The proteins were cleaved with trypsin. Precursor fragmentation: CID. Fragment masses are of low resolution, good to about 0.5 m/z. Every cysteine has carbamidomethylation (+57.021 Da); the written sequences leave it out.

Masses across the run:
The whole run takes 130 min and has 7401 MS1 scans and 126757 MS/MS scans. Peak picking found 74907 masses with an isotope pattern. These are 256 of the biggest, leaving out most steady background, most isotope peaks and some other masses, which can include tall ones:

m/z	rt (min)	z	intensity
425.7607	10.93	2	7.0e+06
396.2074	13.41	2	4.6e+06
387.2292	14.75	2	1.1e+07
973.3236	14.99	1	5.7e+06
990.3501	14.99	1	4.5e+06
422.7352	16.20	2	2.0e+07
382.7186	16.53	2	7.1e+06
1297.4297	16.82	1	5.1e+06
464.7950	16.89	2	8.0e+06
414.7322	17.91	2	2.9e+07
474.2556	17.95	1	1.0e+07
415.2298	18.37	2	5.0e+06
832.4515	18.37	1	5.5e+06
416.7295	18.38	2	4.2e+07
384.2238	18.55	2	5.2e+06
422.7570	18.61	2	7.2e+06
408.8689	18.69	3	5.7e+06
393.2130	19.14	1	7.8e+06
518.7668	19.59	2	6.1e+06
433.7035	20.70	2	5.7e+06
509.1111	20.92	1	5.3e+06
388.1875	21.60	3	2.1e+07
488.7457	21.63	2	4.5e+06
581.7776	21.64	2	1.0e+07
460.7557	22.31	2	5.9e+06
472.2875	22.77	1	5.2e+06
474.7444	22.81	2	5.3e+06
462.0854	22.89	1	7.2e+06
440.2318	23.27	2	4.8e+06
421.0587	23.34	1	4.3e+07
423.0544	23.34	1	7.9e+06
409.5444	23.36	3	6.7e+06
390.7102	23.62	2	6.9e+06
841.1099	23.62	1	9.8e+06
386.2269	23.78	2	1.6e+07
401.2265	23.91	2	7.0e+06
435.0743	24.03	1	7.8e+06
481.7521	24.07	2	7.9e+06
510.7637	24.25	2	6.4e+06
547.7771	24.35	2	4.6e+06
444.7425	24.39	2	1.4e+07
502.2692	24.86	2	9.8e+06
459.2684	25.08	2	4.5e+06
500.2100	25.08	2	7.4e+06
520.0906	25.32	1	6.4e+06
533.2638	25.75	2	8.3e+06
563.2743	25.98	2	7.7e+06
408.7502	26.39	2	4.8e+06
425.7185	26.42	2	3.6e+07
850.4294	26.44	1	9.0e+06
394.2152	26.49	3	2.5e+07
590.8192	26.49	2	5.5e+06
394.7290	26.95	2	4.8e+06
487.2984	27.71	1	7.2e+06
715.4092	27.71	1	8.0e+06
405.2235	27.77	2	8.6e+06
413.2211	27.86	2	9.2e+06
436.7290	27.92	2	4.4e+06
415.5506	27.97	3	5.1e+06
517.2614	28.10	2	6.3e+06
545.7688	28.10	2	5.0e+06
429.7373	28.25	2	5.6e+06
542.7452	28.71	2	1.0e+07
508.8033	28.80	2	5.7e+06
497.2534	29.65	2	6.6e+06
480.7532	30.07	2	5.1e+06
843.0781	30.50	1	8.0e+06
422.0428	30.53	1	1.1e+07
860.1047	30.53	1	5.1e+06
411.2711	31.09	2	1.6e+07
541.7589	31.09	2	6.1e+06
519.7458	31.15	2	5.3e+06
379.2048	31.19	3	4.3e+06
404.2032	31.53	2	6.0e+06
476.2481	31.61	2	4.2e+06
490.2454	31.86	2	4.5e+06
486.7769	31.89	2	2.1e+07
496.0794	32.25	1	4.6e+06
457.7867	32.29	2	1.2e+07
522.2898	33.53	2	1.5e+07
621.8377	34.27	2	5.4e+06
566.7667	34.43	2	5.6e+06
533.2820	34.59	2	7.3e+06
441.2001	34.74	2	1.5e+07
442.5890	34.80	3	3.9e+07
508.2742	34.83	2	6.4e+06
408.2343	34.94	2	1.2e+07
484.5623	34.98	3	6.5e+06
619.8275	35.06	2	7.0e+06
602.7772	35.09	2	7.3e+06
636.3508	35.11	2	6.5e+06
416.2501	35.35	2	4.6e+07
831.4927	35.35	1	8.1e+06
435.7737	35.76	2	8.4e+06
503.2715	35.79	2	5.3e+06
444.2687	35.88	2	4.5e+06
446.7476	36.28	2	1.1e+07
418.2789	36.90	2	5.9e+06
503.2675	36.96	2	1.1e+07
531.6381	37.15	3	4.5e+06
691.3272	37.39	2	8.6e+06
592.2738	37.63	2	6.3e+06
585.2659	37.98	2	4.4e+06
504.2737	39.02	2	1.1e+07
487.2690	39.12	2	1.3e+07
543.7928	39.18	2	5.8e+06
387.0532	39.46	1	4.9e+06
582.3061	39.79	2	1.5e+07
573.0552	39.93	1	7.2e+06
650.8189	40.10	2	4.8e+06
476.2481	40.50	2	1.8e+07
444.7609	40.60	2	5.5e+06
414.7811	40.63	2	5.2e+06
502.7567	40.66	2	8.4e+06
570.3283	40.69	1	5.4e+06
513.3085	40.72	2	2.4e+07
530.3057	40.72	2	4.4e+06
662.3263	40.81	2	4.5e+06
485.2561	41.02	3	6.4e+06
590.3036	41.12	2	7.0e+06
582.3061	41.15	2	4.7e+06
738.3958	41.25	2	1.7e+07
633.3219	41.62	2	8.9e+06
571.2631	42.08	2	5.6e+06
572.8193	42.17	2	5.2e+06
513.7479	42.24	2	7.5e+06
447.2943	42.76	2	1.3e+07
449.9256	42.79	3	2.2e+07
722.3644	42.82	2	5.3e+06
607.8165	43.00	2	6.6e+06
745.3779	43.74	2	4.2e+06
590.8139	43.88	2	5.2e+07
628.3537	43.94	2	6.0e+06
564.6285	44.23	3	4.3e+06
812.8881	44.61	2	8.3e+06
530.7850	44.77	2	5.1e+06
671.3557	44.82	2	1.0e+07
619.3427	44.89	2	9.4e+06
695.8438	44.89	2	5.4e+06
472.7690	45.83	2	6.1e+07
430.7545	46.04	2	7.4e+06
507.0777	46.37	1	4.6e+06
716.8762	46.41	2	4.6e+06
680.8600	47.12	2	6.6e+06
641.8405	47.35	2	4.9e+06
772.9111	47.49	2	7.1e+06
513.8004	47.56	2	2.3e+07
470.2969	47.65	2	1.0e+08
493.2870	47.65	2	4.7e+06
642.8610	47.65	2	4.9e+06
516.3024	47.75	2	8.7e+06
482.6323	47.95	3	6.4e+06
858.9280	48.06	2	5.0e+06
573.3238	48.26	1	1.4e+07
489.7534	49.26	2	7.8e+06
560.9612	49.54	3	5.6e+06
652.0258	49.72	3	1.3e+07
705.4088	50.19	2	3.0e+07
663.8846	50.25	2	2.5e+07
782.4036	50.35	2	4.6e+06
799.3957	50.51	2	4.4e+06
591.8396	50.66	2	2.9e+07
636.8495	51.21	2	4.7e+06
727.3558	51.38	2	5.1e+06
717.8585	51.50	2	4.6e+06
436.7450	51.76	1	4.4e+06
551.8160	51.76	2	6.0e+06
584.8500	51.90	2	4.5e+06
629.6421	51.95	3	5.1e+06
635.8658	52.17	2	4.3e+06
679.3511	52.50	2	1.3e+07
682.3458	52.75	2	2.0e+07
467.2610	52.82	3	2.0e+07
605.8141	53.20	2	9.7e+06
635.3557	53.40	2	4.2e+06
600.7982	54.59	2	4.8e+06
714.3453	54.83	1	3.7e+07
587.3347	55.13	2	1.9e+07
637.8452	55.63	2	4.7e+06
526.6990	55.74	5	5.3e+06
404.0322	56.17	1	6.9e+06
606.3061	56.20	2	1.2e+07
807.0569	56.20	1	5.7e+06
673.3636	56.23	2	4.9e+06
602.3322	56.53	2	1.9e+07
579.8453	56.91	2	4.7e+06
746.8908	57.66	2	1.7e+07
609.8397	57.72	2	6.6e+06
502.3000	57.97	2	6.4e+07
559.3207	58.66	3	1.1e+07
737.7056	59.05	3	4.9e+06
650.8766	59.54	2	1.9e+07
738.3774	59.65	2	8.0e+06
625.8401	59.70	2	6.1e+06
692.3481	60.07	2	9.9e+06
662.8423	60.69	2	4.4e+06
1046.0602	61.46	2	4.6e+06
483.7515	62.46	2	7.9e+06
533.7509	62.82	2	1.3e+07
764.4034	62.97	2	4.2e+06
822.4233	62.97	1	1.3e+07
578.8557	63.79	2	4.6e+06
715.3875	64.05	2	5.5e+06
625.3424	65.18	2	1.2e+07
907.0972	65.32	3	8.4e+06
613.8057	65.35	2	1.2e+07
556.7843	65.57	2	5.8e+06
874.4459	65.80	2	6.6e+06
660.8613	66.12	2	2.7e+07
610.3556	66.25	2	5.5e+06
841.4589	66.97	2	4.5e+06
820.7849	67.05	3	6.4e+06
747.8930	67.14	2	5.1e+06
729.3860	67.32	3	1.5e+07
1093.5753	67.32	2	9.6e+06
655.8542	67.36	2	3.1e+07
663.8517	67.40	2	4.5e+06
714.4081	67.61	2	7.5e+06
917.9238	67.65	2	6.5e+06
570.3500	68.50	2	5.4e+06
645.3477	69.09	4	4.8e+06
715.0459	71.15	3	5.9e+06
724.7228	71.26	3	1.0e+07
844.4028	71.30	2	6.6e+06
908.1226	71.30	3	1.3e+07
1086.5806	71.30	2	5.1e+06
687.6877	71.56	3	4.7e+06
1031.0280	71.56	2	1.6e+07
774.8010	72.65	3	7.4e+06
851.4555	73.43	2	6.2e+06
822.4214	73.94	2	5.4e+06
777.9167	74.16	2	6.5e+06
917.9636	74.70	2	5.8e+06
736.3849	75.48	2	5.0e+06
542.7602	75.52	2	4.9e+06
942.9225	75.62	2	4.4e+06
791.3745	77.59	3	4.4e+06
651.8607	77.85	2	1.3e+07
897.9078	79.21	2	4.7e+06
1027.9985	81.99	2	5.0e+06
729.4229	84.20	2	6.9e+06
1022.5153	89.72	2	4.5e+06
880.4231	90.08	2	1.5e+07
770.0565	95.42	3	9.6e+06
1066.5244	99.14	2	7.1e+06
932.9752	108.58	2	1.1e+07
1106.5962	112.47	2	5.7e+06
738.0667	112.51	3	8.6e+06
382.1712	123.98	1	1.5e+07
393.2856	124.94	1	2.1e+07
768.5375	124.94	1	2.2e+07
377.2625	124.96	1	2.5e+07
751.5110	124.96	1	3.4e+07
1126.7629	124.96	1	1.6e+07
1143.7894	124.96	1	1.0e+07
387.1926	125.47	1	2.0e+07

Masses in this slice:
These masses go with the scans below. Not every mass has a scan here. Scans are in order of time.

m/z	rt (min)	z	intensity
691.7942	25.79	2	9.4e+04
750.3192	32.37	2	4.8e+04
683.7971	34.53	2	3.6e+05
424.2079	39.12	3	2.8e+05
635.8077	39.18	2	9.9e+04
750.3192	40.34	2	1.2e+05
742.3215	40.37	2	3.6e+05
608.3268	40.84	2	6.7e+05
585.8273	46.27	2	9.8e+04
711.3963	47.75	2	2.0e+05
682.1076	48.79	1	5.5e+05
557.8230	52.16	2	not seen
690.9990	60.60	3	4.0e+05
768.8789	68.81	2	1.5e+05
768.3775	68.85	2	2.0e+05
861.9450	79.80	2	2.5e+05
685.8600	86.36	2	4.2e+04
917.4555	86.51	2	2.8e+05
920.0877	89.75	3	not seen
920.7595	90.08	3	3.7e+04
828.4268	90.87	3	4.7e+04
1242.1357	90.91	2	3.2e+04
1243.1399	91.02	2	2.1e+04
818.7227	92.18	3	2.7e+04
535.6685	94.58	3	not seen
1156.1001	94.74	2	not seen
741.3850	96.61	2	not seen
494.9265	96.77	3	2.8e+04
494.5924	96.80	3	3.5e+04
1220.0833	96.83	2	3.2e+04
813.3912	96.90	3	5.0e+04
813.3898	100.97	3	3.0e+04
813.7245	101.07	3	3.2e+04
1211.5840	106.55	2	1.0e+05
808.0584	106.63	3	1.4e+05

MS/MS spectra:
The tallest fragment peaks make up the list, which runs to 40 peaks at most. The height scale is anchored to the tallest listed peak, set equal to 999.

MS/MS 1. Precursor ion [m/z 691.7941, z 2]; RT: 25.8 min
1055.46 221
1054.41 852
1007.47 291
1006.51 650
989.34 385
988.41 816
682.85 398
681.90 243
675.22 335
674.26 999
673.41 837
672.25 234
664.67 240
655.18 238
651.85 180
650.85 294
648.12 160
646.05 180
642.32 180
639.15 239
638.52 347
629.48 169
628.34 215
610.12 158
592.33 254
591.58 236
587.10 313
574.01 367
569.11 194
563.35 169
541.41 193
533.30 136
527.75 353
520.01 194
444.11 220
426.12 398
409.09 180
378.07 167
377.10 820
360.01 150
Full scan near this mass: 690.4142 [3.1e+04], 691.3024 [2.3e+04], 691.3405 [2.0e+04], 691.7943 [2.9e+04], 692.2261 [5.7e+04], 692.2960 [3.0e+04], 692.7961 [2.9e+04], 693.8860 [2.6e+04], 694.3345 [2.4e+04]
Possible identities:
1. EAQPPHMSQPNM(+15.99)	fairly high, 90%
Marked peaks: y_3 377.10, y_5 592.33, y_9 1054.41, y_9++ 527.75, b_4 426.12, b_9 1006.51, y_3-NH3 360.01, b_4-NH3 409.09, b_6-H2O 642.32, b_9-H2O 988.41, precursor-H2O++ 682.85, y_3 iso1 378.07, b_9-H2O iso1 989.34, b_9 iso1 1007.47, y_9 iso1 1055.46

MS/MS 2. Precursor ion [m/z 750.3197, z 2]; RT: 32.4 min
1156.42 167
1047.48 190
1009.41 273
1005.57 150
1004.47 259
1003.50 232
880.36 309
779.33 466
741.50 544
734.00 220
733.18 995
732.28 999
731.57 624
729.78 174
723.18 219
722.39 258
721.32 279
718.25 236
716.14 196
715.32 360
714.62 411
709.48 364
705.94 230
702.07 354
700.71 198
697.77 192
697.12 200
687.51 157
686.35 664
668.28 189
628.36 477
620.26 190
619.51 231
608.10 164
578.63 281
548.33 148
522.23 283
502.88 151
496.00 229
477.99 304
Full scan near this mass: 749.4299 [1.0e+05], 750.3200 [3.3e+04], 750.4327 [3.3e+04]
Possible identities:
1. DEVM(+15.99)ETGGGGDFAAK	high, 99%
Marked peaks: y_9 779.33, y_10 880.36, y_11 1009.41, y_12 1156.42, y_12++ 578.63, y_13++ 628.36, b_5 620.26, b_6 721.32, precursor-H2O++ 741.50

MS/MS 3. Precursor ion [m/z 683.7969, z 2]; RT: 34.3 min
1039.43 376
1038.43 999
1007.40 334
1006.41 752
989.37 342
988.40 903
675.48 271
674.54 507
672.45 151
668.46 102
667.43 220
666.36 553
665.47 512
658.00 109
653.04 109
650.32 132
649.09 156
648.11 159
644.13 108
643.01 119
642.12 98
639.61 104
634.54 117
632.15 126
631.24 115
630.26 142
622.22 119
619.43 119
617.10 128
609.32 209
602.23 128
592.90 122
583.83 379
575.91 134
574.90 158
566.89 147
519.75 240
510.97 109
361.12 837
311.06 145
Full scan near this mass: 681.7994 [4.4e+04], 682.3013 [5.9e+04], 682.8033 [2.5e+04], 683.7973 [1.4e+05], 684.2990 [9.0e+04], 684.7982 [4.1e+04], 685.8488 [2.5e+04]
Compared with scan 1, the neutral mass is about 15.99 Da lighter. Recurring here: that scan's b_9. Moved by the same mass, divided by the ion's charge: that scan's y_3 to 361.12, y_9 to 1038.43, y_9++ to 519.75.
Possible identities:
1. EAQPPHMSQPNM	high, 99%
Marked peaks: y_3 361.12, y_9 1038.43, y_9++ 519.75, y_10++ 583.83, y_11++ 619.43, b_9 1006.41, b_3-H2O 311.06, b_9-H2O 988.40, precursor-H2O++ 674.54, b_9-H2O iso1 989.37, b_9 iso1 1007.40, y_9 iso1 1039.43

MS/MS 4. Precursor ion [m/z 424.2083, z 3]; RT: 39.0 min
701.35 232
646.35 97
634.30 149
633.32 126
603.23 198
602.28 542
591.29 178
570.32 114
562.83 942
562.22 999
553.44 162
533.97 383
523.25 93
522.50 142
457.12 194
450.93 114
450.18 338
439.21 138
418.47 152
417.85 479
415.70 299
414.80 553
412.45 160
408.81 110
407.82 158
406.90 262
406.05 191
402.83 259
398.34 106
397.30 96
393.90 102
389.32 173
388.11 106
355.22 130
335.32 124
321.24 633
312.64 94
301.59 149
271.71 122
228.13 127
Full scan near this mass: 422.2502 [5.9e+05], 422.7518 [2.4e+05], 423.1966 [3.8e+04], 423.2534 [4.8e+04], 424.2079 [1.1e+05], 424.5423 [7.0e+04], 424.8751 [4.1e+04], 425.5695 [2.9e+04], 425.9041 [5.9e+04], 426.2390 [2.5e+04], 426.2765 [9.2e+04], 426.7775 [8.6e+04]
Possible identities:
1. FGDHLVYYEK	high, 99%
Marked peaks: y_3 439.21, y_4 602.28, y_5 701.35, y_8++ 533.97, y_9++ 562.22, b_4 457.12, b_5 570.32, b_6++ 335.32, precursor-H2O+++ 418.47, y_4 iso1 603.23

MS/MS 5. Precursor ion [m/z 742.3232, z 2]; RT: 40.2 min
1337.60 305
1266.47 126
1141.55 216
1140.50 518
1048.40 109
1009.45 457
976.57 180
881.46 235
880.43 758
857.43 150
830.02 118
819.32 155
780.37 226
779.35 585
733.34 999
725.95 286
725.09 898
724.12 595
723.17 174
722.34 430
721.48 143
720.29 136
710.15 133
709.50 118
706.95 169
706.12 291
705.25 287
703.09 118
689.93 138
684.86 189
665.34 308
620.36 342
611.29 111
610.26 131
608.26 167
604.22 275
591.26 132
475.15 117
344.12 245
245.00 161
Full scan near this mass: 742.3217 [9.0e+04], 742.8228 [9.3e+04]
Against scan 2, the neutral mass is about 15.99 Da lighter. Recurring here: scan 2's y_9, y_10 and y_11. Moved by the same mass, divided by the ion's charge: that scan's b_5 to 604.22, b_6 to 705.25, y_12 to 1140.50, y_13++ to 620.36.
Possible identities:
1. DEVMETGGGGDFAAK	high, 99%
Marked peaks: y_6 608.26, y_7 665.34, y_8 722.34, y_9 779.35, y_10 880.43, y_11 1009.45, y_12 1140.50, y_13++ 620.36, y_14++ 684.86, b_2 245.00, b_3 344.12, b_4 475.15, b_5 604.22, b_6 705.25, b_8 819.32, b_11 1048.40, b_13 1266.47, b_14 1337.60, y_6-NH3 591.26, precursor-H2O++ 733.34, y_8 iso1 723.17, y_9 iso1 780.37, y_10 iso1 881.46, y_12 iso1 1141.55

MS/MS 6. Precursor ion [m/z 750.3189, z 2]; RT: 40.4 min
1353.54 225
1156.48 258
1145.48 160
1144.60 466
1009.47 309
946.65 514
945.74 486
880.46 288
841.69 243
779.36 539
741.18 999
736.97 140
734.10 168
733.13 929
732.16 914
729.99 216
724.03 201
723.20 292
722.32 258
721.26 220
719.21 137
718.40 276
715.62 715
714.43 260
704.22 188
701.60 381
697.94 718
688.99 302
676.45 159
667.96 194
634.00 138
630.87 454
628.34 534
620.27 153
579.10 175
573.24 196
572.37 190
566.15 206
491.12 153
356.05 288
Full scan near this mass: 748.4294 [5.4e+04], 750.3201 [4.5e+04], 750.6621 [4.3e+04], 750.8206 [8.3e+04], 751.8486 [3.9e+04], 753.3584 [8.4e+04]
Same precursor as scan 2, but 8 min later. Recurring here: scan 2's b_5, b_6, y_9, y_10, y_11, y_12 and y_13++.
Possible identities:
1. DEVM(+15.99)ETGGGGDFAAK	high, 99%
Marked peaks: y_8 722.32, y_9 779.36, y_10 880.46, y_11 1009.47, y_12 1156.48, y_13++ 628.34, b_4 491.12, b_5 620.27, b_6 721.26, b_14 1353.54, b_6-NH3 or y_8-H2O 704.22, precursor-H2O++ 741.18

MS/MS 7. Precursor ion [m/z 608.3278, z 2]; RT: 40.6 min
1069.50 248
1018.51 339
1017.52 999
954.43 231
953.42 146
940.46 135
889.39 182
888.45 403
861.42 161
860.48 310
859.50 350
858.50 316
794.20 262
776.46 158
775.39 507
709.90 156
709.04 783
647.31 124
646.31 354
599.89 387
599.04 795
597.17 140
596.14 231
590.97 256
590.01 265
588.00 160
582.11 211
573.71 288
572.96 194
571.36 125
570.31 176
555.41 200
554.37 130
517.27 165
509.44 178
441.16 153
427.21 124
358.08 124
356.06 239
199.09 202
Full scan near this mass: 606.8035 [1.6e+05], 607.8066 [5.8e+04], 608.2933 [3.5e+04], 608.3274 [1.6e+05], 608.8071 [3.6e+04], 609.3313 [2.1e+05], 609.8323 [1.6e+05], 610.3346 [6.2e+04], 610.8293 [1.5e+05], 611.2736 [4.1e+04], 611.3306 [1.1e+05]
Possible identities:
1. VVELEEQIEK	high, 99%
Marked peaks: y_4 517.27, y_5 646.31, y_6 775.39, y_7 888.45, y_8 1017.52, y_8++ 509.44, b_2 199.09, b_4 441.16, b_5 570.31, b_8 940.46, b_9 1069.50, precursor-H2O++ 599.04, y_5 iso1 647.31, y_6 iso1 776.46, y_7 iso1 889.39, y_8 iso1 1018.51

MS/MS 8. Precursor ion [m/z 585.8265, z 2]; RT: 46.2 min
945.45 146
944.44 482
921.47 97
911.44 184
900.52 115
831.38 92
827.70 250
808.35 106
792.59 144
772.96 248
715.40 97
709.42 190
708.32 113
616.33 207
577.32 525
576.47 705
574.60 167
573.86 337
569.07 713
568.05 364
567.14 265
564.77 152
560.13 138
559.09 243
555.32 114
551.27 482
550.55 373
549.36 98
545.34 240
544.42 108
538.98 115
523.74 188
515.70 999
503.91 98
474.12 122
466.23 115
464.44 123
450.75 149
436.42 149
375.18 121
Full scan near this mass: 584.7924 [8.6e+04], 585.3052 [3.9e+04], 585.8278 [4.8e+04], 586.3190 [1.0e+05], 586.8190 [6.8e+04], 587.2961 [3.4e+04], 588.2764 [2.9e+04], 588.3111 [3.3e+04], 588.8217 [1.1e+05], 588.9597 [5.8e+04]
Possible identities:
1. LLGGDVAAVAER	high, 99%
Marked peaks: y_3 375.18, y_4 474.12, y_5 545.34, y_6 616.33, y_7 715.40, y_10 944.44, b_6 555.32, precursor-H2O++ 576.47, y_10 iso1 945.45

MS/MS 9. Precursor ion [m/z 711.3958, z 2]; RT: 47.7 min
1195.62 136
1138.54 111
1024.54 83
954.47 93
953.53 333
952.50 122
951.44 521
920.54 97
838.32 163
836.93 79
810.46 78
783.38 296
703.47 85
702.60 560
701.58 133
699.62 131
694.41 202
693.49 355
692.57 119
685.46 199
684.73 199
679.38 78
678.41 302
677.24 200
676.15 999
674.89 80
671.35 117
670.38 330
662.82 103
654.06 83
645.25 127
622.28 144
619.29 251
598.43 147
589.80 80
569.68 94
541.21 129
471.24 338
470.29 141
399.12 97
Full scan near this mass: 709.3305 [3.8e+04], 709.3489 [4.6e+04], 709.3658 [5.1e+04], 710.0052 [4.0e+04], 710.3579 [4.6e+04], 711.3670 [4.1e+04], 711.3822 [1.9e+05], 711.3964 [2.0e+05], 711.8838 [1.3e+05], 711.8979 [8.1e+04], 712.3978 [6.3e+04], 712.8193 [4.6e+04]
Possible identities:
1. ALVNAGLIEAASHR	high, 99%
Marked peaks: y_3 399.12, y_4 470.29, y_5 541.21, y_6 670.38, y_7 783.38, y_9 953.53, y_10 1024.54, y_11 1138.54, y_12++ 619.29, y_13++ 676.15, b_7-NH3 622.28, precursor-H2O++ 702.60, y_6 iso1 671.35, y_9 iso1 954.47

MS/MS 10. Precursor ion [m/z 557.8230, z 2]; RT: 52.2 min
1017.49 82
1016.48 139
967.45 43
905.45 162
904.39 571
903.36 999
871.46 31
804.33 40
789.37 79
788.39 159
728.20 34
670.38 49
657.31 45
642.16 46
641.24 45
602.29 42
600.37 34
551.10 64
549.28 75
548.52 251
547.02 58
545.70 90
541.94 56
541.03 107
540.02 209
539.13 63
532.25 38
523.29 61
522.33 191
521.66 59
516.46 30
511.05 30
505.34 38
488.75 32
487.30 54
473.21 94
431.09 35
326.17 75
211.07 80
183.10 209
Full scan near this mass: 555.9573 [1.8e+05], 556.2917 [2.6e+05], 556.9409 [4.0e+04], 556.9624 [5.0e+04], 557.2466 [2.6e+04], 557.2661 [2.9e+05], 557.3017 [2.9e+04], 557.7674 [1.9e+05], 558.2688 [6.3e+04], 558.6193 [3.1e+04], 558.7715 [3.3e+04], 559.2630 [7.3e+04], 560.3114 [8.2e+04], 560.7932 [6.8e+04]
Possible identities:
1. ALAMAGIGVVGR	fairly high, 90%
Marked peaks: y_5 487.30, y_11++ 522.33

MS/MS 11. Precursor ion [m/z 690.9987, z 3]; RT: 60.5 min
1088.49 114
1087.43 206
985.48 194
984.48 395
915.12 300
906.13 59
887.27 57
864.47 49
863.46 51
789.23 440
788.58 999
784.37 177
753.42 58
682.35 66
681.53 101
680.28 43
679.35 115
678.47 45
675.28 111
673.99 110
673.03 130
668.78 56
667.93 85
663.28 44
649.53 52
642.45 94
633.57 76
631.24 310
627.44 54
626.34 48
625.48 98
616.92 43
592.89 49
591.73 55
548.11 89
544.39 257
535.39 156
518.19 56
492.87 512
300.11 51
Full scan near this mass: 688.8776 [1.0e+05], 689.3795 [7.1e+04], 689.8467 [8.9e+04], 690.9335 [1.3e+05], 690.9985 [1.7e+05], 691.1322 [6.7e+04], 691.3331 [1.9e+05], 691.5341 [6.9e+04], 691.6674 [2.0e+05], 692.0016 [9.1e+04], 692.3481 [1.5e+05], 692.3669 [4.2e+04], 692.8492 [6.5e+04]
Possible identities:
1. LEAFHMQTEPVIDYYSK	fairly high, 90%
Marked peaks: y_5 675.28, y_6 788.58, y_7 887.27, y_8 984.48, y_8++ 492.87, y_15++ 915.12, b_9 1087.43, b_9++ 544.39, b_11++ 642.45, y_15-H2O++ 906.13, b_9-H2O++ 535.39, y_8 iso1 985.48, b_9 iso1 1088.49

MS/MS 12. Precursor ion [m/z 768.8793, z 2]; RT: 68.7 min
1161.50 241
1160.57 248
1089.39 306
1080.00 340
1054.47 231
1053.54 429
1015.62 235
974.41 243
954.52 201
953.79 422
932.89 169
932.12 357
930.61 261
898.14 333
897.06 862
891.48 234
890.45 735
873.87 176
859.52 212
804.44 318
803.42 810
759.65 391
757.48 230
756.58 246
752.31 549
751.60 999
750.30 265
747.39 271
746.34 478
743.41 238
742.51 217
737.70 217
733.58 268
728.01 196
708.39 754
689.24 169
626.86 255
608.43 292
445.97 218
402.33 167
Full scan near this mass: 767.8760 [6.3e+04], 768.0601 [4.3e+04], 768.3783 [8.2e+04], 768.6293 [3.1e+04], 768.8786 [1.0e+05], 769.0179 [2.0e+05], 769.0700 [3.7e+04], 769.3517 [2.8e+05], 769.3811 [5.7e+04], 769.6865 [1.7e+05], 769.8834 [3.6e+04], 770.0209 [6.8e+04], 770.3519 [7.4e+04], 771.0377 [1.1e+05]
Possible identities:
1. FEVWDLGGQESLR picked at isotope +1	fairly high, 90%
Marked peaks: y_6 689.24, y_7 746.34, y_8 859.52, y_9 974.41, y_10 1160.57, precursor-H2O++ 759.65, y_7 iso1 747.39

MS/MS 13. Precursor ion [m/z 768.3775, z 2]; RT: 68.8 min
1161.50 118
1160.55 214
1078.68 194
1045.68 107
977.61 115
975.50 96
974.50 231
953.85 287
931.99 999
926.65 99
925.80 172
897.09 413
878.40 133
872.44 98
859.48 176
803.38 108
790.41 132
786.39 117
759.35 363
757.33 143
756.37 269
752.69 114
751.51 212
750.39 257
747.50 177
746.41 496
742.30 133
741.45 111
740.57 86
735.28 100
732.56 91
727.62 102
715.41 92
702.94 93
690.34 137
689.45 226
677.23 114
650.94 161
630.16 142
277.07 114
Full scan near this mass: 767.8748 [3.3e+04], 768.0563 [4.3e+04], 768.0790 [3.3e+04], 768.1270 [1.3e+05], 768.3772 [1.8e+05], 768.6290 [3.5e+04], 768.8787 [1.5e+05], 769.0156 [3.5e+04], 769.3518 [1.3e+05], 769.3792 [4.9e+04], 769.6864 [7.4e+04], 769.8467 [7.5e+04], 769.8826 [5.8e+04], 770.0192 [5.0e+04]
Possible identities:
1. FEVWDLGGQESLR	high, 99%
Marked peaks: y_6 689.45, y_7 746.41, y_8 859.48, y_9 974.50, y_10 1160.55, b_2 277.07, b_5 677.23, b_6 790.41, precursor-H2O++ 759.35, y_7 iso1 747.50, y_9 iso1 975.50

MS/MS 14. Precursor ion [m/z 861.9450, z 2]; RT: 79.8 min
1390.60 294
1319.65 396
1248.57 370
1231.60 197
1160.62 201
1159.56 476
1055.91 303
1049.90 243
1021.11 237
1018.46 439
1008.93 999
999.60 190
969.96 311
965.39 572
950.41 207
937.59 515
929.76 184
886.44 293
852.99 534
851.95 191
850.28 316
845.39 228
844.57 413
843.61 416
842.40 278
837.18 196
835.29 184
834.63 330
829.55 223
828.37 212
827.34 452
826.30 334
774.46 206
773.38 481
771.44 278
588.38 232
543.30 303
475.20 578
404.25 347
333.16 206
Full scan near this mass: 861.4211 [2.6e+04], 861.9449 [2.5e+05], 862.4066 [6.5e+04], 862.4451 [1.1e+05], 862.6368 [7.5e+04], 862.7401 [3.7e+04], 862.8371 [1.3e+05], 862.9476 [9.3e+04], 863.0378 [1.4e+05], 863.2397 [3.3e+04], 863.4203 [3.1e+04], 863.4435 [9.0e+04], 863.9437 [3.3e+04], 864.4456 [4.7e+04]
Possible identities:
1. GETYICLLNALAATGR	high, 99%
Marked peaks: y_3 333.16, y_4 404.25, y_5 475.20, y_6 588.38, y_8 773.38, y_9 886.44, y_10 999.60, y_11 1159.56, b_7 837.18, b_8 950.41, b_11 1248.57, b_12 1319.65, b_13 1390.60, b_11-NH3 1231.60, precursor-H2O++ 852.99, y_8 iso1 774.46, y_11 iso1 1160.62

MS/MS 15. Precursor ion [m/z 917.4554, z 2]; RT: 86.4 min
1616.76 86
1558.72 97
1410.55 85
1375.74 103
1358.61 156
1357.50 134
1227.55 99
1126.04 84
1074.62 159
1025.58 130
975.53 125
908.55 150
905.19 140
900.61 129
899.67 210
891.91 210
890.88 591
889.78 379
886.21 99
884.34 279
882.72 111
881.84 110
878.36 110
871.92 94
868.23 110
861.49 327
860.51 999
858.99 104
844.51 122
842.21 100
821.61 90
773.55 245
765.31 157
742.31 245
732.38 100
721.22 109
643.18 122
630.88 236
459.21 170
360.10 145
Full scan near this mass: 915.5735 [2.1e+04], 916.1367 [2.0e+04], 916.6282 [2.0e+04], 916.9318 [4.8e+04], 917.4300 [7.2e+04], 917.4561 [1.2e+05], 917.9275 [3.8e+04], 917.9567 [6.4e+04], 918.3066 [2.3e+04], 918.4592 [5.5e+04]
Possible identities:
1. (+42.01)-MDAVDSVVDPLREFAK	high, 99%
Marked peaks: y_7 860.51, y_8 975.53, y_9 1074.62, y_11++ 630.88, y_12 1375.74, y_14++ 773.55, b_3 360.10, b_4 459.21, b_14 1616.76, b_15++ 844.51, b_6-H2O 643.18, b_7-H2O 742.31, a_7 732.38, precursor-H2O++ 908.55, y_7 iso1 861.49

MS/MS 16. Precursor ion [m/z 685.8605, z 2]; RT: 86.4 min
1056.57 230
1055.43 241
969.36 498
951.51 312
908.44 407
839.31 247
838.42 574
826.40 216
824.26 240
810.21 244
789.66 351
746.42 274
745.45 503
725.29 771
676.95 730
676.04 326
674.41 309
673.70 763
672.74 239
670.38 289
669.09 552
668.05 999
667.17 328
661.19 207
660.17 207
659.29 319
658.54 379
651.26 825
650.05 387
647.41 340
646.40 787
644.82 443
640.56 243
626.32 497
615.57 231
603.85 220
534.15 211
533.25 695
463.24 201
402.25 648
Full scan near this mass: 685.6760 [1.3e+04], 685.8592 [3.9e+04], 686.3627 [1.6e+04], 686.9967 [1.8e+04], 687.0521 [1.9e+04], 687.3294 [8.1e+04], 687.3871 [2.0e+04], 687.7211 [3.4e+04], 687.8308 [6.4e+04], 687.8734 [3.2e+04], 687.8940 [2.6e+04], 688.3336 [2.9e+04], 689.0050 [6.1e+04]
Possible identities:
1. SDIFYVIMNLR	high, 99%
Marked peaks: y_3 402.25, y_4 533.25, y_5 646.40, y_6 745.45, y_7 908.44, b_4 463.24, b_5 626.32, b_6 725.29, b_7 838.42, b_8 969.36, y_8 or a_9 1055.43, precursor-H2O++ 676.95, y_4 iso1 534.15, y_5 iso1 647.41, y_6 iso1 746.42, b_7 iso1 839.31

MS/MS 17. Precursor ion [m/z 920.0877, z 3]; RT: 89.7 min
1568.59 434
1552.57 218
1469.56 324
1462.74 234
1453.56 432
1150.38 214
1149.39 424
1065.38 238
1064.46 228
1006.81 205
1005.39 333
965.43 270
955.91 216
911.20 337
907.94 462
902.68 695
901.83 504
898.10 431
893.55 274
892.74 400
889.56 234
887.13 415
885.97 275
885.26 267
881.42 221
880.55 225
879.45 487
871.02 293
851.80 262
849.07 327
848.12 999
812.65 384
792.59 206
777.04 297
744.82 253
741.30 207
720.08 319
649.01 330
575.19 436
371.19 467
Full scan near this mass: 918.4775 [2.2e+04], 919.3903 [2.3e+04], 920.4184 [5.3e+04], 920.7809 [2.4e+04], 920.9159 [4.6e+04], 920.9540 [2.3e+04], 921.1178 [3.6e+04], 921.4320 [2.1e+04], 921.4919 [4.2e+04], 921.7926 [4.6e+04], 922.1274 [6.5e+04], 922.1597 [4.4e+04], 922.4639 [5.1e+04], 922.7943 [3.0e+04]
Possible identities:
1. GFYTYDAFVAAANAFPGFGATGSNDAR	fairly high, 90%
Marked peaks: y_7 720.08, y_12 1149.39, y_12++ 575.19, y_13++ 649.01, y_15++ 741.30, y_16 1552.57, y_16++ 777.04, y_17++ 812.65, y_21++ 1006.81, b_8 965.43, b_14 1462.74, b_18++ 955.91, y_9 or y_18++ 848.12, b_9 or y_22++ 1064.46, y_12 iso1 1150.38

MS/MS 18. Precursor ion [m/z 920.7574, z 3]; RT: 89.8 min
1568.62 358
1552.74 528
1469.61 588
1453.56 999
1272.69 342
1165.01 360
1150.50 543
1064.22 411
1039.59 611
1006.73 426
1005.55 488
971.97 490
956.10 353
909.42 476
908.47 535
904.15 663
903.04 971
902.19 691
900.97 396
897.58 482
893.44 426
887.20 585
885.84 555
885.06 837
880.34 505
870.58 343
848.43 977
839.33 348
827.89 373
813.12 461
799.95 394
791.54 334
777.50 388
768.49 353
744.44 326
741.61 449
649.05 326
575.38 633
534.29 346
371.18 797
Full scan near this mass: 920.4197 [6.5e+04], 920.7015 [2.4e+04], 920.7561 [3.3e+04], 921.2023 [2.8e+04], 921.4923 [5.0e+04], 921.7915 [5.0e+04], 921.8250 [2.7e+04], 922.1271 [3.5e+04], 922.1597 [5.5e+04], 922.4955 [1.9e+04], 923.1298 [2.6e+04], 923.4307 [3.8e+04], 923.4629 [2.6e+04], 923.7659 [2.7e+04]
Possible identities:
1. GFYTYDAFVAAANAFPGFGATGSNDAR picked at isotope +2	fairly high, 90%
Marked peaks: y_8 791.54, y_9 848.43, y_12++ 575.38, y_13++ 649.05, y_15++ 741.61, y_16 1552.74, y_19++ 897.58, y_22++ 1064.22, b_18++ 956.10

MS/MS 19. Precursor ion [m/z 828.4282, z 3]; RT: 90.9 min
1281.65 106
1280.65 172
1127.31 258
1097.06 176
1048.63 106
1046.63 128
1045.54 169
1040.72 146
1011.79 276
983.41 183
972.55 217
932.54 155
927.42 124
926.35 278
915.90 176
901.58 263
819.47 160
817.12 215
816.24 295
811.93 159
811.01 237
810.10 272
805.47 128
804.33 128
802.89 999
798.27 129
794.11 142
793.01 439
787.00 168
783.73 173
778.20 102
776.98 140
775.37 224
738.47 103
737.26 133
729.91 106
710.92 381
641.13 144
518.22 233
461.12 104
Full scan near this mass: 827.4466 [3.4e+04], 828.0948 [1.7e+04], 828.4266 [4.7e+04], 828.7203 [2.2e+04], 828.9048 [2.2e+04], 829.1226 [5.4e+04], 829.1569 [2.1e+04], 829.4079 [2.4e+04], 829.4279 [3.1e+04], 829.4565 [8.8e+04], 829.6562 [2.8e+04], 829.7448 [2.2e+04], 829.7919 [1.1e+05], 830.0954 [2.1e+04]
Possible identities:
1. LVGYNTDYIGAISAIEDGIGGLGSK	fairly high, 90%
Marked peaks: y_5 461.12, y_6 518.22, y_10 932.54, y_11 1045.54, b_8 926.35, b_12 1280.65, b_12++ 641.13, b_19++ 983.41, b_21++ 1040.72, b_22++ 1097.06, b_14-H2O++ 710.92, b_8 iso1 927.42, y_11 iso1 1046.63, b_12 iso1 1281.65

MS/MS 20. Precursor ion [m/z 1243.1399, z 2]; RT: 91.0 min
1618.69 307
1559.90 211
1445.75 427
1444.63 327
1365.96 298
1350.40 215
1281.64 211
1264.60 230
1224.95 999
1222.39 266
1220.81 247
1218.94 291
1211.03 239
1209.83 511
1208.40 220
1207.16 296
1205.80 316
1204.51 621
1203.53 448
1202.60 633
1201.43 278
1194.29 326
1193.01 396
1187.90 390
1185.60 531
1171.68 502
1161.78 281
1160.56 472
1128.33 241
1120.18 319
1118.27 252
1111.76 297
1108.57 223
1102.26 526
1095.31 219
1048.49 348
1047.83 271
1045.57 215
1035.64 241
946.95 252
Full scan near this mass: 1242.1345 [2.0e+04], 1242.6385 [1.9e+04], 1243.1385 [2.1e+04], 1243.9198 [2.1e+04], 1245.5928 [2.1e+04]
Possible identities:
1. LVGYNTDYIGAISAIEDGIGGLGSK picked at isotope +2	very low, 25%
2. DGTITPLM(+15.99)SEAAAAPLQRVGQWR picked at isotope +1	very low, 5%
More than one sequence is compatible with the scan.
Marked peaks, taking the likeliest candidate: y_11 1045.57, y_16 1444.63, y_24++ 1185.60

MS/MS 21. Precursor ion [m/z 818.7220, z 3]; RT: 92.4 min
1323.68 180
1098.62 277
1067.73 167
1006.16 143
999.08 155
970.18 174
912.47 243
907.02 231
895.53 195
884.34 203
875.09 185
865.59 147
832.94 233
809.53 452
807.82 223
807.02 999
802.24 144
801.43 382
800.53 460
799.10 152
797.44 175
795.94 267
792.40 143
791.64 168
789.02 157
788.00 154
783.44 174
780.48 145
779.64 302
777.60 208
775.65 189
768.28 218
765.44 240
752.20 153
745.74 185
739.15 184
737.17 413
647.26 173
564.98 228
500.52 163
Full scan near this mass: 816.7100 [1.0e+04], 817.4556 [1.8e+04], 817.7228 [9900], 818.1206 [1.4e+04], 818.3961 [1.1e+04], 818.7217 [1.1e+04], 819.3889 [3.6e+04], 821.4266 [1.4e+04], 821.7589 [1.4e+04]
Possible identities:
1. GVDLDALLDM(+15.99)STDDLVQM(+15.99)FPAR	low, 60%
Marked peaks: y_6 765.44, b_8 797.44, b_9 912.47, b_15++ 795.94, b_11-H2O++ 564.98

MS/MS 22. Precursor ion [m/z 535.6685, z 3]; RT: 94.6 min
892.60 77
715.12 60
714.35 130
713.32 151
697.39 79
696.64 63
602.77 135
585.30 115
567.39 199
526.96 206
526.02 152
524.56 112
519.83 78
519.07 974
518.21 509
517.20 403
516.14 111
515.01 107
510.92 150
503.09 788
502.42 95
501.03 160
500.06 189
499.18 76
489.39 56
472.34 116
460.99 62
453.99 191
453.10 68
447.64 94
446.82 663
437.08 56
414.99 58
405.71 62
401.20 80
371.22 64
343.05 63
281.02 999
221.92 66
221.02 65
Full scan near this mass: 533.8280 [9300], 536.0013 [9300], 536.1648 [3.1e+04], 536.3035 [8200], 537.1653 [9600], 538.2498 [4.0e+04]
Possible identities:
1. VLLGGCIPPLLALLR	fairly high, 90%
Marked peaks: y_3 401.20, y_4 472.34, y_5 585.30, y_8 892.60, y_8++ 446.82, y_9++ 503.09, b_7 713.32, b_8++ 405.71, b_10++ 510.92, b_12++ 602.77, b_11++ or y_5-H2O 567.39

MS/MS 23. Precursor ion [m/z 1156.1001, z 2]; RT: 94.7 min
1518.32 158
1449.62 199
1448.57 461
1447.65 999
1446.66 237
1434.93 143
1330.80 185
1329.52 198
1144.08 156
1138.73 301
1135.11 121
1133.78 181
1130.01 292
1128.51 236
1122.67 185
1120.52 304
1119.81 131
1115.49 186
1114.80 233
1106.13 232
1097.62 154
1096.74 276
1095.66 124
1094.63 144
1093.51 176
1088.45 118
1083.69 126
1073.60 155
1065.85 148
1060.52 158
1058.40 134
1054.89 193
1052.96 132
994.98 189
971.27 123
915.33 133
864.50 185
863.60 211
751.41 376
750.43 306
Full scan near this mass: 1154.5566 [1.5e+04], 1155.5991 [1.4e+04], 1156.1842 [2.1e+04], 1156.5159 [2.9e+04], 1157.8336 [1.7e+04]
Possible identities: no reliable match

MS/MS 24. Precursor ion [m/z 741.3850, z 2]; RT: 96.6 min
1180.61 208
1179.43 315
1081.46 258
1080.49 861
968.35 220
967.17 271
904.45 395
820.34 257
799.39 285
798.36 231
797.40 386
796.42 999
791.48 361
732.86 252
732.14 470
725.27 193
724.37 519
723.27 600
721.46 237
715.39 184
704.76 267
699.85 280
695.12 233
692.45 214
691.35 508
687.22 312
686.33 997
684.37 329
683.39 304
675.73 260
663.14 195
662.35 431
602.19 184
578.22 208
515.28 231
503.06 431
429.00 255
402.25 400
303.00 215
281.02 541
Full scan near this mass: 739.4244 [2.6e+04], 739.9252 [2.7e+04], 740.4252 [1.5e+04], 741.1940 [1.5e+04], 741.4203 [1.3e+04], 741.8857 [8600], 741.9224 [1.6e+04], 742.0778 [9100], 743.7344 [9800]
Possible identities:
1. DYADILEFLVQR	high, 99%
Marked peaks: y_2 303.00, y_3 402.25, y_4 515.28, y_5 662.35, y_6 791.48, y_7 904.45, y_10++ 602.19, y_11++ 684.37, b_5 578.22, b_6 691.35, b_7 820.34, b_9 1080.49, b_10 1179.43, precursor-H2O++ 732.14, b_6 iso1 692.45, b_9 iso1 1081.46, b_10 iso1 1180.61

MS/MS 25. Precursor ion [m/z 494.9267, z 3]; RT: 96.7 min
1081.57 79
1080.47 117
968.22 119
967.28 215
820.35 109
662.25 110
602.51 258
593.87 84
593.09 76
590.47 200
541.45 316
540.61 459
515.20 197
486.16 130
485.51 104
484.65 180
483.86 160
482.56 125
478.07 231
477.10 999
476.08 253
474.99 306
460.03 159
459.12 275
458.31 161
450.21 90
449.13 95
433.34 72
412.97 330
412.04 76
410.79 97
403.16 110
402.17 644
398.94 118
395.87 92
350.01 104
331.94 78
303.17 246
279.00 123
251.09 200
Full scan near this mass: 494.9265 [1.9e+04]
Possible identities:
1. DYADILEFLVQR picked at isotope +1	high, 99%
Marked peaks: y_2 303.17, y_3 402.17, y_4 515.20, y_5 662.25, y_10++ 602.51, b_2 279.00, b_3 350.01, b_7 820.35, b_7++ 410.79, b_8 967.28, b_8++ 484.65, b_9 1080.47, b_9++ 540.61, b_10++ 590.47, y_10-H2O++ 593.09, b_8-H2O++ 474.99, a_2 251.09, y_3 iso1 403.16, b_8 iso1 968.22, b_9 iso1 1081.57

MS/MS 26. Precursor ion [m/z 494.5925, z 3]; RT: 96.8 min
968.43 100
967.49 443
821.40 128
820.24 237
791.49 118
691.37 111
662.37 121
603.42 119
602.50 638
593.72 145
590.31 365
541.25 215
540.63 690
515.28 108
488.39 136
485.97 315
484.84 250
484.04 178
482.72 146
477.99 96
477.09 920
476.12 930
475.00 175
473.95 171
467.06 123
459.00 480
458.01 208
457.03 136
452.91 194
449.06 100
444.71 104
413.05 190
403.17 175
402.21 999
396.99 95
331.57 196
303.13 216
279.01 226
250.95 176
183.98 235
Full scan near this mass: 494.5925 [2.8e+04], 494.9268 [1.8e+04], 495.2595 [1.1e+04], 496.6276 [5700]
The same neutral mass as scan 24, in a different charge state and at about the same time. Recurring here: that scan's b_6, b_7, y_2, y_3, y_4, y_5, y_6 and y_10++.
Possible identities:
1. DYADILEFLVQR	high, 99%
Marked peaks: y_2 303.13, y_3 402.21, y_4 515.28, y_5 662.37, y_6 791.49, y_7++ 452.91, y_10++ 602.50, b_2 279.01, b_6 691.37, b_7 820.24, b_8 967.49, b_8++ 484.04, b_9++ 540.63, b_10++ 590.31, y_3 iso1 403.17, b_7 iso1 821.40, b_8 iso1 968.43

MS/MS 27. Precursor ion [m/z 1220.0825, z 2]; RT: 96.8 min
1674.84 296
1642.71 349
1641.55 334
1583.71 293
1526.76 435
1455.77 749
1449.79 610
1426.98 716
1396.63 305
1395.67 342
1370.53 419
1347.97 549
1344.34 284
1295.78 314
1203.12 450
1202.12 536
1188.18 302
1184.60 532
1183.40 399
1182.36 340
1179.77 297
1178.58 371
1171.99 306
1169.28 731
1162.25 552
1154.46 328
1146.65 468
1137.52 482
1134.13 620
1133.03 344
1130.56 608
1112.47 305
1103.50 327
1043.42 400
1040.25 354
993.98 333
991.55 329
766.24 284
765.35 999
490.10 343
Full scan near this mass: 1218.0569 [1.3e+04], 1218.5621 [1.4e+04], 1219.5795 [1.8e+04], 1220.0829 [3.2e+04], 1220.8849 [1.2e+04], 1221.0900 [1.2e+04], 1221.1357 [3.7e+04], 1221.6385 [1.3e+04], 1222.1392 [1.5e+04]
Possible identities:
1. GVDLDALLDMSTDDLVQM(+15.99)FPAR picked at isotope +1	medium, 80%
Marked peaks: y_6 765.35, y_12 1395.67, y_13 1526.76, y_14 1641.55, b_10 1043.42, b_11 1130.56, y_6 iso1 766.24, y_12 iso1 1396.63, y_14 iso1 1642.71

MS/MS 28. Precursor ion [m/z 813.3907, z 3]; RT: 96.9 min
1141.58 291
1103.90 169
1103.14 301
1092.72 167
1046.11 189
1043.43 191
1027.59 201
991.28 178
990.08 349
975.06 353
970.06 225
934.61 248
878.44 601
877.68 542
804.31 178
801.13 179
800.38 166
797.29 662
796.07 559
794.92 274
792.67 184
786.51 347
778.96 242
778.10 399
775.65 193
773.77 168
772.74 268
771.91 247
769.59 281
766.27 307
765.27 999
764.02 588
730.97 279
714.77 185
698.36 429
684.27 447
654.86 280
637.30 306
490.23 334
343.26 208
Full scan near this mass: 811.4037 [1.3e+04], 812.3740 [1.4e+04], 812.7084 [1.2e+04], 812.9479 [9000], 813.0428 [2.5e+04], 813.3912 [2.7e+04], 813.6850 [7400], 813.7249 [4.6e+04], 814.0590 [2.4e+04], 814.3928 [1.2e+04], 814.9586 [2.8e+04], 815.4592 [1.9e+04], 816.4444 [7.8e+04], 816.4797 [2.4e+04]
Possible identities:
1. GVDLDALLDMSTDDLVQM(+15.99)FPAR	high, 98%
Marked peaks: y_3 343.26, y_4 490.23, y_5 637.30, y_6 765.27, y_11++ 654.86, y_12++ 698.36, y_13++ 764.02, y_15++ 877.68, y_16++ 934.61, y_17++ 970.06, y_18++ 1027.59, y_20++ 1141.58, b_7 684.27, b_8 797.29, b_10 1043.43, b_18++ 975.06, y_6 iso1 766.27

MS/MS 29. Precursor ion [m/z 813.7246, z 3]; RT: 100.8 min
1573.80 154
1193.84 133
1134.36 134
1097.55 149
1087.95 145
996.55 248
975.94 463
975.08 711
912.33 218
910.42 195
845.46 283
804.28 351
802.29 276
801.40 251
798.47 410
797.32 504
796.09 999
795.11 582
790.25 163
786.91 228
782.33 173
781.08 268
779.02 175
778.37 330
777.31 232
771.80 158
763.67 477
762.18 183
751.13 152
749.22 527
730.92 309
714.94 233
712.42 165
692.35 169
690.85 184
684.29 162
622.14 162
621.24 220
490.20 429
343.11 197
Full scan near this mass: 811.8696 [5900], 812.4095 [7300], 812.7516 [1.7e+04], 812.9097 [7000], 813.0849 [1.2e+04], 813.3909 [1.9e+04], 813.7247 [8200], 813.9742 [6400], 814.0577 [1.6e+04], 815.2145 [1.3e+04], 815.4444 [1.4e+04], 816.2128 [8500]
Possible identities:
1. GVDLDALLDM(+15.99)STDDLVQMFPAR picked at isotope +1	fairly high, 90%
Marked peaks: y_3 343.11, y_4 490.20, y_5 621.24, y_6 749.22, y_13++ 763.67, b_7 684.29, b_9 912.33, b_15++ 796.09, b_16++ 845.46, b_18++ 975.08, b_15-H2O++ 786.91, b_20-H2O++ 1087.95

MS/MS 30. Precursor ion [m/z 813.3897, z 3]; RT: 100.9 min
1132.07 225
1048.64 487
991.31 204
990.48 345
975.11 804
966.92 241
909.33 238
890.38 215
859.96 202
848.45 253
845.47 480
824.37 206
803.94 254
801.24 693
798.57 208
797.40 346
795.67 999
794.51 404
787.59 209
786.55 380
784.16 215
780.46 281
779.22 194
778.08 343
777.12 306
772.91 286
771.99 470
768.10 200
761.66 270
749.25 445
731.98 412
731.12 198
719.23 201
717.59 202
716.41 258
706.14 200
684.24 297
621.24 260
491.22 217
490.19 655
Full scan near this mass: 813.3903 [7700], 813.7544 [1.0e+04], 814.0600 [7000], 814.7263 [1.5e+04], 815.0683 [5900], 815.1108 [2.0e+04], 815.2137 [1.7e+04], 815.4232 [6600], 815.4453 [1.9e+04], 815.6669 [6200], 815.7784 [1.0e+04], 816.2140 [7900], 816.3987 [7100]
The same precursor as scan 28, but 4 min later. A modification may sit on another residue here, which would move the fragments between the two sites. Shared peaks include that scan's b_7, b_8, b_18++ and y_4.
Possible identities:
1. GVDLDALLDM(+15.99)STDDLVQMFPAR	fairly high, 90%
Marked peaks: y_4 490.19, y_5 621.24, y_6 749.25, y_7 848.45, b_7 684.24, b_8 797.40, b_15++ 795.67, b_16++ 845.47, b_17++ 909.33, b_18++ 975.11, b_19++ 1048.64, y_4 iso1 491.22, b_8 iso1 798.57

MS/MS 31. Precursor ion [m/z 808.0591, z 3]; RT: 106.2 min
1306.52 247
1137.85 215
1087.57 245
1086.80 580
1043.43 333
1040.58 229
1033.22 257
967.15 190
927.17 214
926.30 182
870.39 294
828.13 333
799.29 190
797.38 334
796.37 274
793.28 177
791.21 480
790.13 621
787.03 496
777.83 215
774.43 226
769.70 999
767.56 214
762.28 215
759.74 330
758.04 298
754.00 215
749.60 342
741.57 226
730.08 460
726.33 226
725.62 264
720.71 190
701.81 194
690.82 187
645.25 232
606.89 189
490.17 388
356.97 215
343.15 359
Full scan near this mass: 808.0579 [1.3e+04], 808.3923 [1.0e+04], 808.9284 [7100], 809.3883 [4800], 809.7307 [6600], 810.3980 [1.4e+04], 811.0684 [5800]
Compared with scan 30, the neutral mass is about 15.99 Da lighter. Recurring here: that scan's b_8 and y_4. Moved by the same mass, divided by the ion's charge: that scan's b_18++ to 967.15, b_19++ to 1040.58.
Possible identities:
1. GVDLDALLDMSTDDLVQMFPAR	fairly high, 90%
Marked peaks: y_3 343.15, y_4 490.17, y_12++ 690.82, y_15++ 870.39, y_16++ 926.30, b_8 797.38, b_10 1043.43, b_18++ 967.15, b_19++ 1040.58

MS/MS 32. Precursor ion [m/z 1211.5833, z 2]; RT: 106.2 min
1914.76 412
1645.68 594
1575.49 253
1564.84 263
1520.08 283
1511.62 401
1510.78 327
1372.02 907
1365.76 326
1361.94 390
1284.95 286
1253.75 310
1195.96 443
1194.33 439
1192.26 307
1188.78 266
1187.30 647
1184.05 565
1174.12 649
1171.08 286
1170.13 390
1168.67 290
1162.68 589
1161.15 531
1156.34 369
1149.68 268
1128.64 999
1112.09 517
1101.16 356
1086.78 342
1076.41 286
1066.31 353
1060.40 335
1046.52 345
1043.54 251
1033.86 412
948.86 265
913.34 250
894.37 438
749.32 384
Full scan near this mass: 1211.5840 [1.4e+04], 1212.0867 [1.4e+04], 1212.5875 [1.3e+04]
Possible identities:
1. GVDLDALLDMSTDDLVQMFPAR	low, 60%
Marked peaks: y_6 749.32, y_9 1076.41, y_13 1510.78, b_10 1043.54, b_9-H2O 894.37

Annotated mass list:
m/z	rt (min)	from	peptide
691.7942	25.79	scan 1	EAQPPHMSQPNM(+15.99)
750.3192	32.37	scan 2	DEVM(+15.99)ETGGGGDFAAK
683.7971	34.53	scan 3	EAQPPHMSQPNM
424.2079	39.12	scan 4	FGDHLVYYEK
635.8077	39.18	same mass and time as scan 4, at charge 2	FGDHLVYYEK
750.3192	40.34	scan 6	DEVM(+15.99)ETGGGGDFAAK
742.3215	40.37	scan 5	DEVMETGGGGDFAAK
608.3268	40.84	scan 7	VVELEEQIEK
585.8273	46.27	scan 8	LLGGDVAAVAER
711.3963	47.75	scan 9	ALVNAGLIEAASHR
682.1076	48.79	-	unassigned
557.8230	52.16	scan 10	ALAMAGIGVVGR
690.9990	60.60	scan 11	LEAFHMQTEPVIDYYSK
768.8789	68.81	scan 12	FEVWDLGGQESLR picked at isotope +1
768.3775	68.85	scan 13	FEVWDLGGQESLR
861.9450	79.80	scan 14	GETYICLLNALAATGR
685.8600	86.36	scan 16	SDIFYVIMNLR
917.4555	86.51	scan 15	(+42.01)-MDAVDSVVDPLREFAK
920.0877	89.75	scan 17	GFYTYDAFVAAANAFPGFGATGSNDAR
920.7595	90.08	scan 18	GFYTYDAFVAAANAFPGFGATGSNDAR picked at isotope +2
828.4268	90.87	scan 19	LVGYNTDYIGAISAIEDGIGGLGSK
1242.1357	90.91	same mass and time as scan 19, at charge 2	LVGYNTDYIGAISAIEDGIGGLGSK
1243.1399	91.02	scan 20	LVGYNTDYIGAISAIEDGIGGLGSK picked at isotope +2 (only a guess)
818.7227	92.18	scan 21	GVDLDALLDM(+15.99)STDDLVQM(+15.99)FPAR (uncertain)
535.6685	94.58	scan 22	VLLGGCIPPLLALLR
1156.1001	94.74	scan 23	unassigned
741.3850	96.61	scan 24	DYADILEFLVQR
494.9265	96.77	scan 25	DYADILEFLVQR picked at isotope +1
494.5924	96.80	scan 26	DYADILEFLVQR
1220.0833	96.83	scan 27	GVDLDALLDMSTDDLVQM(+15.99)FPAR picked at isotope +1 (uncertain)
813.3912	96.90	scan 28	GVDLDALLDMSTDDLVQM(+15.99)FPAR
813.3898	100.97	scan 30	GVDLDALLDM(+15.99)STDDLVQMFPAR
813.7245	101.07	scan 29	GVDLDALLDM(+15.99)STDDLVQMFPAR picked at isotope +1
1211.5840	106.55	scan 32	GVDLDALLDMSTDDLVQMFPAR (uncertain)
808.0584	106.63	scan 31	GVDLDALLDMSTDDLVQMFPAR